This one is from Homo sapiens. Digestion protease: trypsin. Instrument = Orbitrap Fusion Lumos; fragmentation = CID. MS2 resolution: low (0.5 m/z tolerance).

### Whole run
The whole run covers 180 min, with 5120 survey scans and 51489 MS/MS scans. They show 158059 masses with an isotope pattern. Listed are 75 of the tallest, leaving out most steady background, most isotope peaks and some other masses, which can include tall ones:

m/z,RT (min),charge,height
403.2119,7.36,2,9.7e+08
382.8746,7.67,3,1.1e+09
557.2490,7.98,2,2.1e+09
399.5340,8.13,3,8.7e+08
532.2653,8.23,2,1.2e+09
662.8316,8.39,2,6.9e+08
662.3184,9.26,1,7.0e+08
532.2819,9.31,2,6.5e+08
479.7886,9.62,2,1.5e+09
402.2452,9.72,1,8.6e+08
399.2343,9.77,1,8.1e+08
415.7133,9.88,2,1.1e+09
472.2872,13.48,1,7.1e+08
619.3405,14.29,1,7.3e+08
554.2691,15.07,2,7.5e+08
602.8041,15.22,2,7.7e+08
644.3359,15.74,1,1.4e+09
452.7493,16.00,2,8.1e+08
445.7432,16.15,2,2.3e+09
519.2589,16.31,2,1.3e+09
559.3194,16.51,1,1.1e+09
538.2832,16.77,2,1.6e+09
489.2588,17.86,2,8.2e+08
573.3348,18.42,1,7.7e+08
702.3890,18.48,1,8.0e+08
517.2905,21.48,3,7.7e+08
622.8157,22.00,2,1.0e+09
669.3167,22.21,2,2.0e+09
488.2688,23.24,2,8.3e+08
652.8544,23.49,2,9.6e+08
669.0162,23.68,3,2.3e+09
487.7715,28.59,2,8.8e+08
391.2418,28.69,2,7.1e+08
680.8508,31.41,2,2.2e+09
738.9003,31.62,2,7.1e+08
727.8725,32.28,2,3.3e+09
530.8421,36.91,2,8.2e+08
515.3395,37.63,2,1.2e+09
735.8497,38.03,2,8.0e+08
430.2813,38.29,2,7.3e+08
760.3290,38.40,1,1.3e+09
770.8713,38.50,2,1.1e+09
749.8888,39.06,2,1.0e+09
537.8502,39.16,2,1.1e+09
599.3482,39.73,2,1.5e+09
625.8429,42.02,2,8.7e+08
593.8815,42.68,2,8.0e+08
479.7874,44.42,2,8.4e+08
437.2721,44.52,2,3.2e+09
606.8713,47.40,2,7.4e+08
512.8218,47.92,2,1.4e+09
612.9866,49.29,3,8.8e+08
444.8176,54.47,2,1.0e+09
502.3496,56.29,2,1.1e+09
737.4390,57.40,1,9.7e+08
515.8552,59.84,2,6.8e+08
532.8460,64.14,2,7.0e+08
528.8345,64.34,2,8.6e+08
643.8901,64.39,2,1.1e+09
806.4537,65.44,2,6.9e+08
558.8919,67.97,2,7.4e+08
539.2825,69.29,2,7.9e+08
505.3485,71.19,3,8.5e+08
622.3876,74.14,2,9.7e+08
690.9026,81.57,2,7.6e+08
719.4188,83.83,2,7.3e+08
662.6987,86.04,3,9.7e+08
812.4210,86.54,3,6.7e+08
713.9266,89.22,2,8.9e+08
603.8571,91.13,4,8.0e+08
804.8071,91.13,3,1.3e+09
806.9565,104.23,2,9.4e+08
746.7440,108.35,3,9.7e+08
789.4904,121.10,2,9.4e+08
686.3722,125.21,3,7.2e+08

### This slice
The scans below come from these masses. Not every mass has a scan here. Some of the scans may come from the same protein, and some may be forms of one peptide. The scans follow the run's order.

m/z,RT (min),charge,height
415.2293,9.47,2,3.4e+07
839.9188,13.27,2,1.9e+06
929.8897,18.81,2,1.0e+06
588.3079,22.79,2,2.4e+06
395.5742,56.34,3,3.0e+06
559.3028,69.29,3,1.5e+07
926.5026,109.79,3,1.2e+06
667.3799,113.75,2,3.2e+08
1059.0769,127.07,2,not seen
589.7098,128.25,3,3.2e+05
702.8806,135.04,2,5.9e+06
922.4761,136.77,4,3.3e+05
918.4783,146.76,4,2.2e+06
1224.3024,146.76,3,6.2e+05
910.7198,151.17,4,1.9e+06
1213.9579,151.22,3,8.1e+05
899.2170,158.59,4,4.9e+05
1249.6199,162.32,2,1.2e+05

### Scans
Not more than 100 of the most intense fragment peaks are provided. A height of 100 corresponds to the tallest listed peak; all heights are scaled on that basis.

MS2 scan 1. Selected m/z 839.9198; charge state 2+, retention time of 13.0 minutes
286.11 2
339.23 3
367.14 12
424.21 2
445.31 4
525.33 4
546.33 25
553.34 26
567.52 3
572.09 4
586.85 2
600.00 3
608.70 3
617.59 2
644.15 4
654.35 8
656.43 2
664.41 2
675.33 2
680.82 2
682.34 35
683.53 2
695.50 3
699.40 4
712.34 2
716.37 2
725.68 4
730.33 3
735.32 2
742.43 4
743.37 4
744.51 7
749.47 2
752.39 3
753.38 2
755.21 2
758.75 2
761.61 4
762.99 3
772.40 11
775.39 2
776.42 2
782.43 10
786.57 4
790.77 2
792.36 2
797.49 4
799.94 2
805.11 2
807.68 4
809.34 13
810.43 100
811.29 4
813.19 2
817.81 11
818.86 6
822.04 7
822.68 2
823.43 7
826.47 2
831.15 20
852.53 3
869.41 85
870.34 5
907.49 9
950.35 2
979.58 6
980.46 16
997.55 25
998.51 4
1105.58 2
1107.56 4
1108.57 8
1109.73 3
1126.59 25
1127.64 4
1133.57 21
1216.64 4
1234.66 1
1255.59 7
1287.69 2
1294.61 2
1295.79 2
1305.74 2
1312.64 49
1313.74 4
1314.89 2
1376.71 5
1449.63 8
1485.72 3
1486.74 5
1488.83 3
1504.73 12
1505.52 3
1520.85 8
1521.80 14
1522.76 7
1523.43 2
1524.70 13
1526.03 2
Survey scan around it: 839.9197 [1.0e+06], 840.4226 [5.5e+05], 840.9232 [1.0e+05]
Fragment annotation: 286.11 = y2-NH3, 339.23 = a1, 367.14 = b1, 424.21 = b2, 445.31 = y4, 525.33 = a3, 546.33 = y5, 553.34 = b3, 654.35 = a4, 664.41 = b4-H2O, 675.33 = y6, 682.34 = b4, 683.53 = b4 isotope, 772.40 = y7, 782.43 = a5, 792.36 = b5-H2O, 810.43 = b5, 811.29 = b5 isotope, 831.15 = precursor-H2O++, 852.53 = y8-NH3, 869.41 = y8, 870.34 = y8 isotope, 907.49 = b6, 979.58 = y9-H2O, 980.46 = y9-NH3, 997.55 = y9, 998.51 = y9 isotope, 1105.58 = a8, 1108.57 = y10-H2O, 1109.73 = y10-H2O isotope, 1126.59 = y10, 1127.64 = y10 isotope, 1133.57 = b8, 1216.64 = b9-H2O, 1234.66 = b9, 1255.59 = y11, 1294.61 = y12-H2O, 1295.79 = y12-H2O isotope, 1305.74 = b10, 1312.64 = y12, 1313.74 = y12 isotope, 1376.71 = b11, 1486.74 = b12-H2O, 1504.73 = b12
Candidate sequences:
1. [+229.1629]-HGEEQPPETAAQR	very strong, 99%
Source protein: ERO1-like protein alpha (ERO1A, Q96HE7)

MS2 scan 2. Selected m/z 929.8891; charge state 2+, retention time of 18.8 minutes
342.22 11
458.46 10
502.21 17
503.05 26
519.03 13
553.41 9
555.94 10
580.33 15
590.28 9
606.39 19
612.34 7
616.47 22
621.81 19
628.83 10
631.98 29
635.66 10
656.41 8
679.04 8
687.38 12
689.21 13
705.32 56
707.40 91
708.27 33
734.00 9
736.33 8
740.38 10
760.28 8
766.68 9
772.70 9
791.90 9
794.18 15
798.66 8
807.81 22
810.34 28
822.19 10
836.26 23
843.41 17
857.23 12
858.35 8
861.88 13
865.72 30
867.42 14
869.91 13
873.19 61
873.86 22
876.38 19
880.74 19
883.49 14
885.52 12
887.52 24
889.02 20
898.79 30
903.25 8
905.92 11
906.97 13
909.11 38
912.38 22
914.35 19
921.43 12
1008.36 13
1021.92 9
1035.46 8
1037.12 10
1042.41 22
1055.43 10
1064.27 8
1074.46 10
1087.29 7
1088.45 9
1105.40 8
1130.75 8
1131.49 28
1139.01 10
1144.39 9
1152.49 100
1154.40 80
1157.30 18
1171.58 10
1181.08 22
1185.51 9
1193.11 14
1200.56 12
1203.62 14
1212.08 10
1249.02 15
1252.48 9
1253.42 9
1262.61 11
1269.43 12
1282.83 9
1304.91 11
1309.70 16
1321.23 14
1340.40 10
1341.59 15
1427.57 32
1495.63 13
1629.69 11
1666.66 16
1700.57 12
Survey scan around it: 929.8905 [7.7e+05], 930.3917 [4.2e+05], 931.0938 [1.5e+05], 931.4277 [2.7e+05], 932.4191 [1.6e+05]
Fragment annotation: 502.21 = y4-NH3, 590.28 = b4, 606.39 = y5, 679.04 = y12++, 687.38 = b5-H2O, 705.32 = b5, 707.40 = y6, 708.27 = y6 isotope, 822.19 = y7, 836.26 = b6, 909.11 = y8, 1152.49 = b9, 1154.40 = y10, 1252.48 = y11-NH3, 1253.42 = b10, 1269.43 = y11, 1340.40 = b11, 1427.57 = y13, 1666.66 = b14-H2O
Candidate sequences:
1. [+229.1629]-SDASDMNSDTSPSC[+57.0215]R	very strong, 99%
Source protein: Proline and serine-rich protein 2 (PROSER2, Q86WR7)

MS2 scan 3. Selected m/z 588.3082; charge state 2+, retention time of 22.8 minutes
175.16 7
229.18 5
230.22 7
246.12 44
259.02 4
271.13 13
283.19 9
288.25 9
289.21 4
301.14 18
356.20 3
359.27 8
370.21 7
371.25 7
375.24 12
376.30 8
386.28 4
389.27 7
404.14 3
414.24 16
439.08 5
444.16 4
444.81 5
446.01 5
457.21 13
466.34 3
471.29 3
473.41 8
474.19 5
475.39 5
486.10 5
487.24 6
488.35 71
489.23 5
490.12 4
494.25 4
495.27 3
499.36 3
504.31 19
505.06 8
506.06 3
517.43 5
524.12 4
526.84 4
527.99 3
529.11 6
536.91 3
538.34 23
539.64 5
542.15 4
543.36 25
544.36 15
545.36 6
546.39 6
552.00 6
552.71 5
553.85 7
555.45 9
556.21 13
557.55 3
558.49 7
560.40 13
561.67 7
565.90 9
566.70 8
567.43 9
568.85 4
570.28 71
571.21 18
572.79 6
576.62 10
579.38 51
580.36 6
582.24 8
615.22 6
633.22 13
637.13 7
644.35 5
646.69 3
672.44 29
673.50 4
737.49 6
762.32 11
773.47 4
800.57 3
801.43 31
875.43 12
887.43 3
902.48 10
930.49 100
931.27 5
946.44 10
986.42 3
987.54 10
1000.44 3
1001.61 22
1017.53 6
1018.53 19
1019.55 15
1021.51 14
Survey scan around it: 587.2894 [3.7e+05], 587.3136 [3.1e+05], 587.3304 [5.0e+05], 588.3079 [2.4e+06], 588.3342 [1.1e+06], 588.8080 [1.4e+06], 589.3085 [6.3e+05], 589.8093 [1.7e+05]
Fragment annotation: 175.16 = y1, 229.18 = y2-NH3, 246.12 = y2, 301.14 = b1, 375.24 = y3, 386.28 = a2, 414.24 = b2, 487.24 = y4-NH3, 504.31 = y4, 543.36 = b3, 579.38 = precursor-H2O++, 633.22 = y5, 672.44 = b4, 673.50 = b4 isotope, 762.32 = y6, 773.47 = a5, 801.43 = b5, 875.43 = y7, 902.48 = a6, 930.49 = b6, 1001.61 = b7
Candidate sequences:
1. [+229.1629]-AIEEEEAR	very strong, 99%
Source protein: Centrosomal protein of 164 kDa (CEP164, Q9UPV0)

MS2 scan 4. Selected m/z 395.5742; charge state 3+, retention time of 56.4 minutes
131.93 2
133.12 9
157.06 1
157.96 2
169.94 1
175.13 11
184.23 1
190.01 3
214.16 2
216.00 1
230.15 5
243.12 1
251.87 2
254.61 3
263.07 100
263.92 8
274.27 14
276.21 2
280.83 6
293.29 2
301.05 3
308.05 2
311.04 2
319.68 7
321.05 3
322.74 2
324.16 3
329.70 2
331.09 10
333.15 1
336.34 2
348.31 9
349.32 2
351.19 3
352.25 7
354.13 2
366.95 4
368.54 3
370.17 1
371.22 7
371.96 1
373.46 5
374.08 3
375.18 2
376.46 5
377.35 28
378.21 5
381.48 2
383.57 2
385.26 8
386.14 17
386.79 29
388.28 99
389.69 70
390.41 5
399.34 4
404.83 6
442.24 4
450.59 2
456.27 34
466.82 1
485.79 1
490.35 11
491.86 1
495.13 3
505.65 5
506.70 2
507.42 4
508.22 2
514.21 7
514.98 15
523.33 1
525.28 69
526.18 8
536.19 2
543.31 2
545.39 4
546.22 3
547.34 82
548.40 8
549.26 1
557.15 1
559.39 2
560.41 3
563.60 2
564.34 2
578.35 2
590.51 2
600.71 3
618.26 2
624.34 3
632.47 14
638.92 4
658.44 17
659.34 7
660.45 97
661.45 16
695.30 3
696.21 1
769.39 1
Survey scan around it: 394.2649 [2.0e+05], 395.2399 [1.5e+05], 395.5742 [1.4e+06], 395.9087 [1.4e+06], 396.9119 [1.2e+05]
Fragment annotation: 175.13 = y1, 263.07 = y4++, 274.27 = y2, 319.68 = y5++, 331.09 = b4++, 348.31 = y6++, 371.22 = y3-NH3, 377.35 = b1, 378.21 = b1 isotope, 388.28 = y3, 389.69 = precursor-H2O+++, 404.83 = y7++, 456.27 = b6++, 490.35 = b2, 525.28 = y4, 526.18 = y4 isotope, 547.34 = b3, 548.40 = b3 isotope, 632.47 = a4, 660.45 = b4, 661.45 = b4 isotope
Candidate sequences:
1. [+229.1629]-FLGLHNVR	very strong, 99%
Source protein: Aspartate--tRNA ligase, cytoplasmic (DARS1, P14868)

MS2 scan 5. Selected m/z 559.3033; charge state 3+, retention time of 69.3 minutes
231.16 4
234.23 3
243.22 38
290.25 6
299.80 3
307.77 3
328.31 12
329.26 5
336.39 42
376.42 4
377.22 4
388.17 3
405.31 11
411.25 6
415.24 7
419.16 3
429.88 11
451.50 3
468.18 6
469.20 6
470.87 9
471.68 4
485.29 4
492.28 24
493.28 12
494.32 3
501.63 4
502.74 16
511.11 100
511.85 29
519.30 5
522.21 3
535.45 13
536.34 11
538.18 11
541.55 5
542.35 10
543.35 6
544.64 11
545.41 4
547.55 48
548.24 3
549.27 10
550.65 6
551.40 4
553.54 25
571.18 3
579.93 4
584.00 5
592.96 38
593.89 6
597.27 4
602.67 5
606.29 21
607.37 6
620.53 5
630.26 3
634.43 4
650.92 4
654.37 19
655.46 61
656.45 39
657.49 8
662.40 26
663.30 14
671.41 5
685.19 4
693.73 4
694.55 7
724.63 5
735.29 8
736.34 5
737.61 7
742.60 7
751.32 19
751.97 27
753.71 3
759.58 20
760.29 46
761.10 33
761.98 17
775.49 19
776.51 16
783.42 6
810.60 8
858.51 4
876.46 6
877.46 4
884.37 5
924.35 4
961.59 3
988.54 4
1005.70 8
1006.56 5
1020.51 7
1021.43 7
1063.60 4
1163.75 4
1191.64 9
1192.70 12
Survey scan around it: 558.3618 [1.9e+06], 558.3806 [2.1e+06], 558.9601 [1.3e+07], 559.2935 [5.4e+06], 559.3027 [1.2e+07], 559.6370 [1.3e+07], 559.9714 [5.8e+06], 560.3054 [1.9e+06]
Fragment annotation: 243.22 = y4++, 336.39 = y6++, 429.88 = b6-H2O++, 485.29 = y4, 492.28 = b2, 549.27 = b3, 553.54 = precursor-H2O+++, 592.96 = y11++, 654.37 = y6-NH3, 662.40 = b4, 663.30 = b4 isotope, 671.41 = y6, 751.32 = b12++, 775.49 = b5, 876.46 = b6, 1005.70 = b7, 1006.56 = b7 isotope, 1191.64 = b9
Candidate sequences:
1. [+229.1629]-FDGILTEGEGPRR	very strong, 99%
Source protein: ERO1-like protein alpha (ERO1A, Q96HE7)

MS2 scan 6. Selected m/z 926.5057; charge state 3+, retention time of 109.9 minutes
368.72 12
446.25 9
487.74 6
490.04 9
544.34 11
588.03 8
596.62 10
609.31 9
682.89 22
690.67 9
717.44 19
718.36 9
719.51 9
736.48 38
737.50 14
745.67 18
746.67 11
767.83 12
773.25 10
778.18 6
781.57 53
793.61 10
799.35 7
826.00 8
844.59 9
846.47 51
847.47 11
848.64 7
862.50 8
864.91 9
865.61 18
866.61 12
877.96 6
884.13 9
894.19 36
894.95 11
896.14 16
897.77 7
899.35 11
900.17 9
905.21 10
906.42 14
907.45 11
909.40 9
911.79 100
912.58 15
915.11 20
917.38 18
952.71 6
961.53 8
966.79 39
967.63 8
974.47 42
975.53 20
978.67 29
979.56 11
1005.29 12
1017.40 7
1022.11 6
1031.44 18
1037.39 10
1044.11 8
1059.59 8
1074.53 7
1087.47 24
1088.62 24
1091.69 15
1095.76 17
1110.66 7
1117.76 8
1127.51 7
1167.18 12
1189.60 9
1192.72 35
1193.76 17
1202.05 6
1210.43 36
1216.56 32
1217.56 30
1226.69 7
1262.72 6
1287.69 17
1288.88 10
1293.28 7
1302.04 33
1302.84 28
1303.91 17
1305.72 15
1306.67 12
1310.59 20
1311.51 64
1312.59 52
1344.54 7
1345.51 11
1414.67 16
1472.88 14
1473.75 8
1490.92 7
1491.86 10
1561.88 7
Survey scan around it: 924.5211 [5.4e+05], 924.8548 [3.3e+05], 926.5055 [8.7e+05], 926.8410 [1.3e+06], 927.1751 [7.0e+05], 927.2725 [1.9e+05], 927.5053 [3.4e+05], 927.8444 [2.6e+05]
Fragment annotation: 368.72 = y4++, 490.04 = y6++, 717.44 = b4 or y10++, 719.51 = y4-NH3, 736.48 = y4, 737.50 = y4 isotope, 781.57 = y12++, 793.61 = b13++, 846.47 = b5 or y13++, 865.61 = y5, 866.61 = y5 isotope, 899.35 = b6-H2O, 917.38 = b6, 961.53 = y6-NH3, 966.79 = y16++, 974.47 = b7, 975.53 = b7 isotope, 978.67 = y6, 979.56 = y6 isotope, 1031.44 = y17++, 1059.59 = a8, 1087.47 = b8, 1091.69 = y7, 1095.76 = y18++, 1192.72 = y8, 1193.76 = y8 isotope, 1210.43 = y20++, 1216.56 = b9, 1217.56 = b9 isotope, 1287.69 = b10, 1288.88 = b10 isotope, 1293.28 = b20-H2O++, 1302.04 = b20++, 1305.72 = y9, 1306.67 = y9 isotope, 1344.54 = b11, 1472.88 = b12 or y11-H2O, 1490.92 = y11, 1561.88 = y12
Candidate sequences:
1. [+229.1629]-ETQEEAGIEAGQLTIIEGFK[+229.1629]R	very strong, 99%
Source protein: Bis(5'-nucleosyl)-tetraphosphatase [asymmetrical] (NUDT2, P50583)

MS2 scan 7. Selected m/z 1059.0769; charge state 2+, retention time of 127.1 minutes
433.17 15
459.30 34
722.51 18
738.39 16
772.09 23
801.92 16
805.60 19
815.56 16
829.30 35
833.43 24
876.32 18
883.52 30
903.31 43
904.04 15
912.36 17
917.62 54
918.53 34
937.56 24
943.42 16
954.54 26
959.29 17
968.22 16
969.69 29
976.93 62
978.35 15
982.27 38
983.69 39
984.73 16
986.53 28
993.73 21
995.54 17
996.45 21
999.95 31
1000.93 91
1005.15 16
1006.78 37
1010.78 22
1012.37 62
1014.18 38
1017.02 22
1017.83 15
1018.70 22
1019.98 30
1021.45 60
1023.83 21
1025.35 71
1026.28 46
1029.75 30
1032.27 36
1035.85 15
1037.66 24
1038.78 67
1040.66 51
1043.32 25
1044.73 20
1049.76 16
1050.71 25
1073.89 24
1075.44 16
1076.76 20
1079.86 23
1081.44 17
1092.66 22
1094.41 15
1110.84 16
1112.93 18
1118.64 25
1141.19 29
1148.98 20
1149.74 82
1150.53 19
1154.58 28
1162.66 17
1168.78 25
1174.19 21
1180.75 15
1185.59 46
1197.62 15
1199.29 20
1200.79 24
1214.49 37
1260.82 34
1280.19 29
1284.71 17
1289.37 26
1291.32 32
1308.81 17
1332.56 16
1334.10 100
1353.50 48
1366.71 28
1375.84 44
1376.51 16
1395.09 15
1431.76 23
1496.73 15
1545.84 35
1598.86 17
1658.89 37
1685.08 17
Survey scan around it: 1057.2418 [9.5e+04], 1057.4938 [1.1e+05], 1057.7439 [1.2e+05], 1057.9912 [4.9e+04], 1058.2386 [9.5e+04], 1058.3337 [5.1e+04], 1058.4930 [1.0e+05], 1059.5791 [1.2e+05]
Fragment annotation: 433.17 = y2, 459.30 = b3, 815.56 = b6-H2O, 833.43 = b6, 937.56 = y7, 1038.78 = y8, 1162.66 = b9-H2O, 1180.75 = b9, 1185.59 = y9, 1284.71 = y10, 1366.71 = b11-H2O, 1431.76 = y11, 1545.84 = y12, 1658.89 = y13
Candidate sequences:
1. [+229.1629]-GGDINFVFTGFSVNGK[+229.1629]	strong, 90%
Source protein: BOS complex subunit NOMO1 (NOMO1, Q15155) (or a close relative)

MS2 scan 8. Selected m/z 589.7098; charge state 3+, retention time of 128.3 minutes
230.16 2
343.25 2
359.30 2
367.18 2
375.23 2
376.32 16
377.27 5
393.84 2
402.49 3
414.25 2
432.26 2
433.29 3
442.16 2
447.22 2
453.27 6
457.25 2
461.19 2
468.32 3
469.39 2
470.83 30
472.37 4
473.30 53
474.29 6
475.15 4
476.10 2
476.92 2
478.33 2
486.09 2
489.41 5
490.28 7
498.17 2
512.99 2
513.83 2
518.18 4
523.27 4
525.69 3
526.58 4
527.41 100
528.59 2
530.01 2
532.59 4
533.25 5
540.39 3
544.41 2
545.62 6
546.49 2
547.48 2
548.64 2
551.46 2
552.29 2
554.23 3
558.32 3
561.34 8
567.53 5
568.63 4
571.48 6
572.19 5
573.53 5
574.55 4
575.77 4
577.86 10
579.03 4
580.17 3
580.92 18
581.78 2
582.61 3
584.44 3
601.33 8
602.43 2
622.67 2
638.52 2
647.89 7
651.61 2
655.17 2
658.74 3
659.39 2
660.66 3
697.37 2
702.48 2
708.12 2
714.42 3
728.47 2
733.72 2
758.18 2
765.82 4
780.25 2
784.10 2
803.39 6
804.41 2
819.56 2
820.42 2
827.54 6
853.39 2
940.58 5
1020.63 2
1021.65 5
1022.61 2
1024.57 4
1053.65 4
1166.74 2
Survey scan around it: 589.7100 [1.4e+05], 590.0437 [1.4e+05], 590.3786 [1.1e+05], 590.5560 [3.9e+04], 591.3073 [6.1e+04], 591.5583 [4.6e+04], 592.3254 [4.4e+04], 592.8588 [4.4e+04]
Fragment annotation: 376.32 = y1, 377.27 = y1 isotope, 442.16 = b2-NH3, 470.83 = y6++ or b7++, 473.30 = y2, 474.29 = y2 isotope, 527.41 = b8++, 558.32 = b3, 601.33 = y3, 602.43 = y3 isotope, 647.89 = b10++, 714.42 = y4, 1053.65 = b8, 1166.74 = b9
Candidate sequences:
1. [+229.1629]-DNVGLVLLLQPK[+229.1629]	very strong, 99%
Source protein: Protein angel homolog 2 (ANGEL2, Q5VTE6)

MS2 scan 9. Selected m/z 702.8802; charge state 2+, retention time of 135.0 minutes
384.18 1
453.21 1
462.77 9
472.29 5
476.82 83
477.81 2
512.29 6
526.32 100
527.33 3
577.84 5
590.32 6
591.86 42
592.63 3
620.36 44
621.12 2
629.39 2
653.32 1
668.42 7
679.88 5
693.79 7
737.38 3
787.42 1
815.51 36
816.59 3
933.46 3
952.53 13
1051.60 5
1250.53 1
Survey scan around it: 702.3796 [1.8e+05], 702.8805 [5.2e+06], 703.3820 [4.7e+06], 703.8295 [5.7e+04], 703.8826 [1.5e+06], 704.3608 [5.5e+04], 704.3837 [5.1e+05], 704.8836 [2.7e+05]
Fragment annotation: 453.21 = y4, 472.29 = b2, 476.82 = b6++, 526.32 = b7++, 590.32 = y5, 591.86 = b8++, 620.36 = b9++, 668.42 = b4, 693.79 = precursor-H2O++, 737.38 = y6, 815.51 = b5, 816.59 = b5 isotope, 933.46 = y8, 952.53 = b6, 1051.60 = b7
Candidate sequences:
1. [+229.1629]-IEPVFHVMGF	very strong, 99%
Source protein: BOS complex subunit NOMO1 (NOMO1, Q15155) (or a close relative)

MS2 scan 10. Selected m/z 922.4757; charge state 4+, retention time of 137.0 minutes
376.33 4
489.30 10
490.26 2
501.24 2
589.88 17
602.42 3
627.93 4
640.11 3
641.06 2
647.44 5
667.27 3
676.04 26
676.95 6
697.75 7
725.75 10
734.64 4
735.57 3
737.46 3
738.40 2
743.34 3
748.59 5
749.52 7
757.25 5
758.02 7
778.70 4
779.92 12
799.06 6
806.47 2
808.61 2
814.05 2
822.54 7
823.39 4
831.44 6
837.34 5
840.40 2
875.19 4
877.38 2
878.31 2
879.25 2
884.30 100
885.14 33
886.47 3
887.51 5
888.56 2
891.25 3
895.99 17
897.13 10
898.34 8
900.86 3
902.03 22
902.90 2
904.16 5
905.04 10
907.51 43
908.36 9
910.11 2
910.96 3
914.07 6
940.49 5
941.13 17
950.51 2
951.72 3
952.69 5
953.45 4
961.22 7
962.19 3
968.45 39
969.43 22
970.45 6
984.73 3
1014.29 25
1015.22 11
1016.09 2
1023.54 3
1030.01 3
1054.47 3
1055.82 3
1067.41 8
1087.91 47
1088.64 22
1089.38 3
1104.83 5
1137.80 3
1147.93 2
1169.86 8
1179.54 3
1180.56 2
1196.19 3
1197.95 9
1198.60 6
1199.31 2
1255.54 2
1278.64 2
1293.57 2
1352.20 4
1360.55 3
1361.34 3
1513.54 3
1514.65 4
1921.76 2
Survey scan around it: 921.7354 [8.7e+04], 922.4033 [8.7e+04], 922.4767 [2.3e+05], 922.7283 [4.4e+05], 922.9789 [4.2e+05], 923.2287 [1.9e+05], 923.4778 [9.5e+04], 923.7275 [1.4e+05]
Fragment annotation: 376.33 = y1, 489.30 = y2, 490.26 = y2 isotope, 602.42 = y3, 676.04 = b10++, 725.75 = y14+++, 737.46 = b4, 749.52 = y4, 779.92 = y15+++, 884.30 = y11++, 907.51 = y19+++, 968.45 = b6, 969.43 = b6 isotope, 1014.29 = y13++, 1087.91 = y14++, 1179.54 = b8, 1180.56 = b8 isotope, 1197.95 = y16++, 1278.64 = y7, 1293.57 = b9, 1513.54 = b11, 1514.65 = b11 isotope
Candidate sequences:
1. [+229.1629]-YQTDC[+57.0215]APNNGYFM[+15.9949]IPLYDK[+229.1629]GDFILK[+229.1629]	very strong, 99%
Source protein: BOS complex subunit NOMO1 (NOMO1, Q15155) (or a close relative)

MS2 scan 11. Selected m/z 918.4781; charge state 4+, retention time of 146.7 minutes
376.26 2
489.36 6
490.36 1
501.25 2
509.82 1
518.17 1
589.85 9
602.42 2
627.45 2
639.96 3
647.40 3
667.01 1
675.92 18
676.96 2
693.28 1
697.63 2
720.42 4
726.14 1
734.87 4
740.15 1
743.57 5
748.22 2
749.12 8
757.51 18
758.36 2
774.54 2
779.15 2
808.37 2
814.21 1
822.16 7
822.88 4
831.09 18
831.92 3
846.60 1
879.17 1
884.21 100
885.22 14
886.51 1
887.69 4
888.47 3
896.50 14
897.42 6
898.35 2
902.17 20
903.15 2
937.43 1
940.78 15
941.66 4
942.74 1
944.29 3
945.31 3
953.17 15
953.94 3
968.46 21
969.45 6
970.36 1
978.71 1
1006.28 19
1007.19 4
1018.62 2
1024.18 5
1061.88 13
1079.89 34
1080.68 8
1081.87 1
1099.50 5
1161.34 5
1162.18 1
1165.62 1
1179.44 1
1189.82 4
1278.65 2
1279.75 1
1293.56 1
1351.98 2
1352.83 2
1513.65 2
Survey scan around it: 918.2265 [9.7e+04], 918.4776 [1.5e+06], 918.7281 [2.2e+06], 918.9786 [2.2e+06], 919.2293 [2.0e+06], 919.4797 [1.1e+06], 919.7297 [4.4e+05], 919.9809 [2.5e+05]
Against scan 10, this peptide measures about 15.99 Da lighter. Recurring here: scan 10's b6, b10++, y2 and y11++. Shifted by that mass, divided by the ion's charge: scan 10's y13++ to 1006.28, y14++ to 1079.89, y16++ to 1189.82, y19+++ to 902.17.
Fragment annotation: 489.36 = y2, 490.36 = y2 isotope, 639.96 = y7++, 675.92 = b10++, 757.51 = b11++, 779.15 = y9++, 831.09 = b12++, 884.21 = y11++, 896.50 = b13++, 902.17 = y19+++, 940.78 = y12++, 953.17 = b14++, 968.46 = b6, 969.45 = b6 isotope, 1006.28 = y13++, 1079.89 = y14++, 1189.82 = y16++
Candidate sequences:
1. [+229.1629]-YQTDC[+57.0215]APNNGYFMIPLYDK[+229.1629]GDFILK[+229.1629]	very strong, 99%
Source protein: BOS complex subunit NOMO1 (NOMO1, Q15155) (or a close relative)

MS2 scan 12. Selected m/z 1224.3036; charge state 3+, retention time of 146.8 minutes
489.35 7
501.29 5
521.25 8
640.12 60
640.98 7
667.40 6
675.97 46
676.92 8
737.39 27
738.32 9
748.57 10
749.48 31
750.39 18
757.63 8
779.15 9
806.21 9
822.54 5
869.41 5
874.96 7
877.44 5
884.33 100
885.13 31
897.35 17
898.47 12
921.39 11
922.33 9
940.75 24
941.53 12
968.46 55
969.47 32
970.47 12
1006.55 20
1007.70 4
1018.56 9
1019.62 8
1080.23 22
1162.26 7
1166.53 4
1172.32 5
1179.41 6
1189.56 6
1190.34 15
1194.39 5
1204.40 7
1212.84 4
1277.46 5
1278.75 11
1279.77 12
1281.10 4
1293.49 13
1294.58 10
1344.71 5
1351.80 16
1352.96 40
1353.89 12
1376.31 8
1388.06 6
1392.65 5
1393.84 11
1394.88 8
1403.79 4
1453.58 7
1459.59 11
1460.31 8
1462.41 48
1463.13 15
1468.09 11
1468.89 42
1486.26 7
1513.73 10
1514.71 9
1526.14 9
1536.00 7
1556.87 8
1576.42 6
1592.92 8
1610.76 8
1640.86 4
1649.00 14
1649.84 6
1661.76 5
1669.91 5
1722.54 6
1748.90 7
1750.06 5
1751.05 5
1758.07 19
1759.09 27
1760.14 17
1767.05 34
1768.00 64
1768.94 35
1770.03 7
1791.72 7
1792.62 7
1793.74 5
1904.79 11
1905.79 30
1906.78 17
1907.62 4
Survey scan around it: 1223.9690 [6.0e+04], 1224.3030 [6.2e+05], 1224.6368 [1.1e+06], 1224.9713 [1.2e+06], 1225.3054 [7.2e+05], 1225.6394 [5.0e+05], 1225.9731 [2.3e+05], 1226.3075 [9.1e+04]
Same neutral mass as scan 11, in a different charge state and at about the same time. Shared peaks include that scan's b6, b10++, y2, y7++, y9++, y11++, y12++ and y13++.
Fragment annotation: 489.35 = y2, 521.25 = b2, 640.12 = y7++, 675.97 = b10++, 737.39 = b4, 738.32 = b4 isotope, 749.48 = y4, 750.39 = y4 isotope, 779.15 = y9++, 884.33 = y11++, 897.35 = b5, 898.47 = b5 isotope, 940.75 = y12++, 968.46 = b6, 969.47 = b6 isotope, 1006.55 = y13++, 1179.41 = b8, 1278.75 = y7, 1293.49 = b9, 1294.58 = b9 isotope, 1393.84 = y8, 1394.88 = y8 isotope, 1468.09 = y21++, 1513.73 = b11, 1514.71 = b11 isotope, 1526.14 = b22-H2O++, 1556.87 = y9, 1669.91 = y10, 1767.05 = y11, 1791.72 = b13, 1792.62 = b13 isotope, 1904.79 = b14
Candidate sequences:
1. [+229.1629]-YQTDC[+57.0215]APNNGYFMIPLYDK[+229.1629]GDFILK[+229.1629]	very strong, 99%
Source protein: BOS complex subunit NOMO1 (NOMO1, Q15155) (or a close relative)

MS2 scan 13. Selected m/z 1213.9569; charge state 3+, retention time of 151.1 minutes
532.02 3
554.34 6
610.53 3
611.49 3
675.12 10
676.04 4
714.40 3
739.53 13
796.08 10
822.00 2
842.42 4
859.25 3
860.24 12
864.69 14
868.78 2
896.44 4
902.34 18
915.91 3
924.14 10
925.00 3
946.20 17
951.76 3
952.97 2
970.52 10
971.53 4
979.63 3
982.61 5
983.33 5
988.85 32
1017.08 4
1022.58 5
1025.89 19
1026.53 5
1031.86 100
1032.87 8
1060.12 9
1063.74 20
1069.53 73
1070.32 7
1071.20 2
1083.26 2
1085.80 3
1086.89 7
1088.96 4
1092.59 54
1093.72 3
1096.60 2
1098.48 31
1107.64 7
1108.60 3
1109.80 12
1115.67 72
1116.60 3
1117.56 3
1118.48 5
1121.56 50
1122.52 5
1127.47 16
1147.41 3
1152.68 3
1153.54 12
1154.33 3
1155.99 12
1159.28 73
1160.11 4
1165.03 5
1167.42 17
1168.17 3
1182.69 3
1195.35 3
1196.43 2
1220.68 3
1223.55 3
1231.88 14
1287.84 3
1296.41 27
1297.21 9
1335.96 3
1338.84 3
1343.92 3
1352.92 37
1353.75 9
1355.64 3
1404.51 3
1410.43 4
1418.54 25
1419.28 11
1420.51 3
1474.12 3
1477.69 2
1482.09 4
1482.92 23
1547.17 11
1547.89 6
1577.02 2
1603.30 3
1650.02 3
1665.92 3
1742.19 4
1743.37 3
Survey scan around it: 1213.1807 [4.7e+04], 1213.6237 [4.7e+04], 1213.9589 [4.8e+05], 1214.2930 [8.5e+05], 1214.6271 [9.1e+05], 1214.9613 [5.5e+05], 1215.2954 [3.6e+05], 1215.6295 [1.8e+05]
Fragment annotation: 675.12 = b9++, 714.40 = b4, 739.53 = b10++, 796.08 = b11++, 842.42 = b5, 860.24 = b12++, 864.69 = b17+++, 902.34 = b18+++, 924.14 = b13++, 946.20 = b19+++, 970.52 = b6, 971.53 = b6 isotope, 988.85 = b14++ or b20+++, 1031.86 = b21+++, 1069.53 = b22+++, 1098.48 = b23+++, 1107.64 = b7, 1108.60 = b7 isotope, 1127.47 = b24+++, 1167.42 = b15++, 1220.68 = b8, 1231.88 = b16++, 1296.41 = b17++, 1352.92 = b18++, 1418.54 = b19++, 1477.69 = b10, 1547.17 = b21++, 1603.30 = b22++
Candidate sequences:
1. [+229.1629]-LEQNQQHLQELQQEK[+229.1629]EELMQELSSLE	very strong, 99%
Source protein: Lys-63-specific deubiquitinase BRCC36 (BRCC3, P46736)

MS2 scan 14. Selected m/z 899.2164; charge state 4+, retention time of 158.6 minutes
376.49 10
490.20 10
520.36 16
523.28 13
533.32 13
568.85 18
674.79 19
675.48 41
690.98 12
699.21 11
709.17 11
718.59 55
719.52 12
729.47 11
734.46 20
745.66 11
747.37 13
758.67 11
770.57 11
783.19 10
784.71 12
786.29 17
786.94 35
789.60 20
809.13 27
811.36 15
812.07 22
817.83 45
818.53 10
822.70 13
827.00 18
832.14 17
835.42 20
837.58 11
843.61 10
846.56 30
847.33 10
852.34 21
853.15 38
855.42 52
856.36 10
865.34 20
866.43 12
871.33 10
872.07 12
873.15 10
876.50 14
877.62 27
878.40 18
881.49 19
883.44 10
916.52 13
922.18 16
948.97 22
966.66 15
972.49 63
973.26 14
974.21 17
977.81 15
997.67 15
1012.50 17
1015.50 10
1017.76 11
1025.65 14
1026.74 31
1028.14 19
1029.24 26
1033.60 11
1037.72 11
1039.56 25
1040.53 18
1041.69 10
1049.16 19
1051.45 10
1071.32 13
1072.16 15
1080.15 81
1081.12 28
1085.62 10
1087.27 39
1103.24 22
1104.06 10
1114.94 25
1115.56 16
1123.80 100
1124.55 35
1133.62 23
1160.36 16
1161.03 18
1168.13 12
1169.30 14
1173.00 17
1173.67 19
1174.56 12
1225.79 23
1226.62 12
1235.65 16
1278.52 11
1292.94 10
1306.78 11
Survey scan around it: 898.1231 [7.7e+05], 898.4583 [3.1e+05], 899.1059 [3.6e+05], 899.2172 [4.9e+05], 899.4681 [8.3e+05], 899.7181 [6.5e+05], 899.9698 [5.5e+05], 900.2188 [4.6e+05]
Fragment annotation: 533.32 = y4, 718.59 = b11++, 734.46 = b4, 835.42 = b5, 865.34 = y7, 866.43 = y7 isotope, 1012.50 = y8, 1039.56 = b7, 1040.53 = b7 isotope, 1080.15 = y19++, 1123.80 = y20++, 1173.00 = y21++, 1306.78 = y24++
Candidate sequences:
1. [+229.1629]-FDLETFGPLVSPPIRPSLSEGLFNAFDENR	strong, 90%
Source protein: Ubiquitin carboxyl-terminal hydrolase 32 (USP32, Q8NFA0)

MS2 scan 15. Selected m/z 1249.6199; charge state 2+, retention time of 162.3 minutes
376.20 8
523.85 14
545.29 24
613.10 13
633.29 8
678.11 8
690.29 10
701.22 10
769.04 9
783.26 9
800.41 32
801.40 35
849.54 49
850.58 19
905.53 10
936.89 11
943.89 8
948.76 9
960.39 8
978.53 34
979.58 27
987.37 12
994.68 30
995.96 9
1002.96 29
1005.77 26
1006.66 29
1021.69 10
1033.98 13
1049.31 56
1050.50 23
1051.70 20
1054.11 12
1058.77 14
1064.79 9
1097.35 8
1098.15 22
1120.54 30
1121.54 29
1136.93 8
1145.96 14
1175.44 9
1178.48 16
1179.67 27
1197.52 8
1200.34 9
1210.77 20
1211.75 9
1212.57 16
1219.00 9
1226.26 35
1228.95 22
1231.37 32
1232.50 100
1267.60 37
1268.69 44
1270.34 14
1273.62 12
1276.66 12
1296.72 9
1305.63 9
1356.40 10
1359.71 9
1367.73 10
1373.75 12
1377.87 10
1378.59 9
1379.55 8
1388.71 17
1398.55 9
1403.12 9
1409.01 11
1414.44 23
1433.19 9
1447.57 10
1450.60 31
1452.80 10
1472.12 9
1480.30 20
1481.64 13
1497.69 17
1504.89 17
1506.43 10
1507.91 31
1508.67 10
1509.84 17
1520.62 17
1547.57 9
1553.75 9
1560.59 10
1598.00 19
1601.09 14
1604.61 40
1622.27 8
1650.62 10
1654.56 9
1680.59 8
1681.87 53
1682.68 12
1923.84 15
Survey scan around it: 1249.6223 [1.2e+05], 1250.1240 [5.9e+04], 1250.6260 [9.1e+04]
Fragment annotation: 376.20 = y1, 545.29 = b4, 701.22 = b6-H2O, 800.41 = b7-H2O, 849.54 = y5, 850.58 = y5 isotope, 960.39 = y6-H2O, 978.53 = y6, 979.58 = y6 isotope, 1033.98 = y17++, 1049.31 = y7, 1050.50 = y7 isotope, 1120.54 = y8, 1231.37 = b11, 1267.60 = y9, 1378.59 = b12, 1379.55 = b12 isotope, 1520.62 = b14
Candidate sequences:
1. [+42.0106]-MEELSSVGEQVFAAEC[+57.0215]ILSK[+229.1629]	very strong, 99%
Source protein: Chromobox protein homolog 2 (CBX2, Q14781)

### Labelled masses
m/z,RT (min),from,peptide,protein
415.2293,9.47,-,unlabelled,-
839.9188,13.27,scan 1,[+229.1629]-HGEEQPPETAAQR,ERO1A
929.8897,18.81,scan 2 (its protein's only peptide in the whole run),[+229.1629]-SDASDMNSDTSPSC[+57.0215]R,PROSER2 (rests on one peptide)
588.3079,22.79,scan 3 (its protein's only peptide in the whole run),[+229.1629]-AIEEEEAR,CEP164 (rests on one peptide)
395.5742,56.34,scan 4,[+229.1629]-FLGLHNVR,DARS1
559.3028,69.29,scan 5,[+229.1629]-FDGILTEGEGPRR,ERO1A
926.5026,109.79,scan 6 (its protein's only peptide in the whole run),[+229.1629]-ETQEEAGIEAGQLTIIEGFK[+229.1629]R,NUDT2 (rests on one peptide)
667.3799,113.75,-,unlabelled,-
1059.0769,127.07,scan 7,[+229.1629]-GGDINFVFTGFSVNGK[+229.1629],NOMO1 (or a close relative)
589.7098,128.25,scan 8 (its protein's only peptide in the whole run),[+229.1629]-DNVGLVLLLQPK[+229.1629],ANGEL2 (rests on one peptide)
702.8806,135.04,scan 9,[+229.1629]-IEPVFHVMGF,NOMO1 (or a close relative)
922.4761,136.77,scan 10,[+229.1629]-YQTDC[+57.0215]APNNGYFM[+15.9949]IPLYDK[+229.1629]GDFILK[+229.1629],NOMO1 (or a close relative)
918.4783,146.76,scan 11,[+229.1629]-YQTDC[+57.0215]APNNGYFMIPLYDK[+229.1629]GDFILK[+229.1629],NOMO1 (or a close relative)
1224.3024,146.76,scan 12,[+229.1629]-YQTDC[+57.0215]APNNGYFMIPLYDK[+229.1629]GDFILK[+229.1629],NOMO1 (or a close relative)
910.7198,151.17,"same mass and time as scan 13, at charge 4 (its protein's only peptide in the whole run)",[+229.1629]-LEQNQQHLQELQQEK[+229.1629]EELMQELSSLE,BRCC3 (rests on one peptide)
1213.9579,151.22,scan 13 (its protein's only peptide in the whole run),[+229.1629]-LEQNQQHLQELQQEK[+229.1629]EELMQELSSLE,BRCC3 (rests on one peptide)
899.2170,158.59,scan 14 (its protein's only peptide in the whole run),[+229.1629]-FDLETFGPLVSPPIRPSLSEGLFNAFDENR,USP32 (rests on one peptide)
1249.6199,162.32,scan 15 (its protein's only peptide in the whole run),[+42.0106]-MEELSSVGEQVFAAEC[+57.0215]ILSK[+229.1629],CBX2 (rests on one peptide)

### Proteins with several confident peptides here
- Scans 1 and 5: 2 peptides of ERO1-like protein alpha (ERO1A, Q96HE7). These scans cover residues 22-34 and 288-300 of its 468 residues.
- Scans 7, 9, 10, 11 and 12: 3 peptides of BOS complex subunit NOMO1 (NOMO1, Q15155). These scans cover residues 67-91, 119-134 and 320-329 of its 1222 residues. Each could also come from a close relative.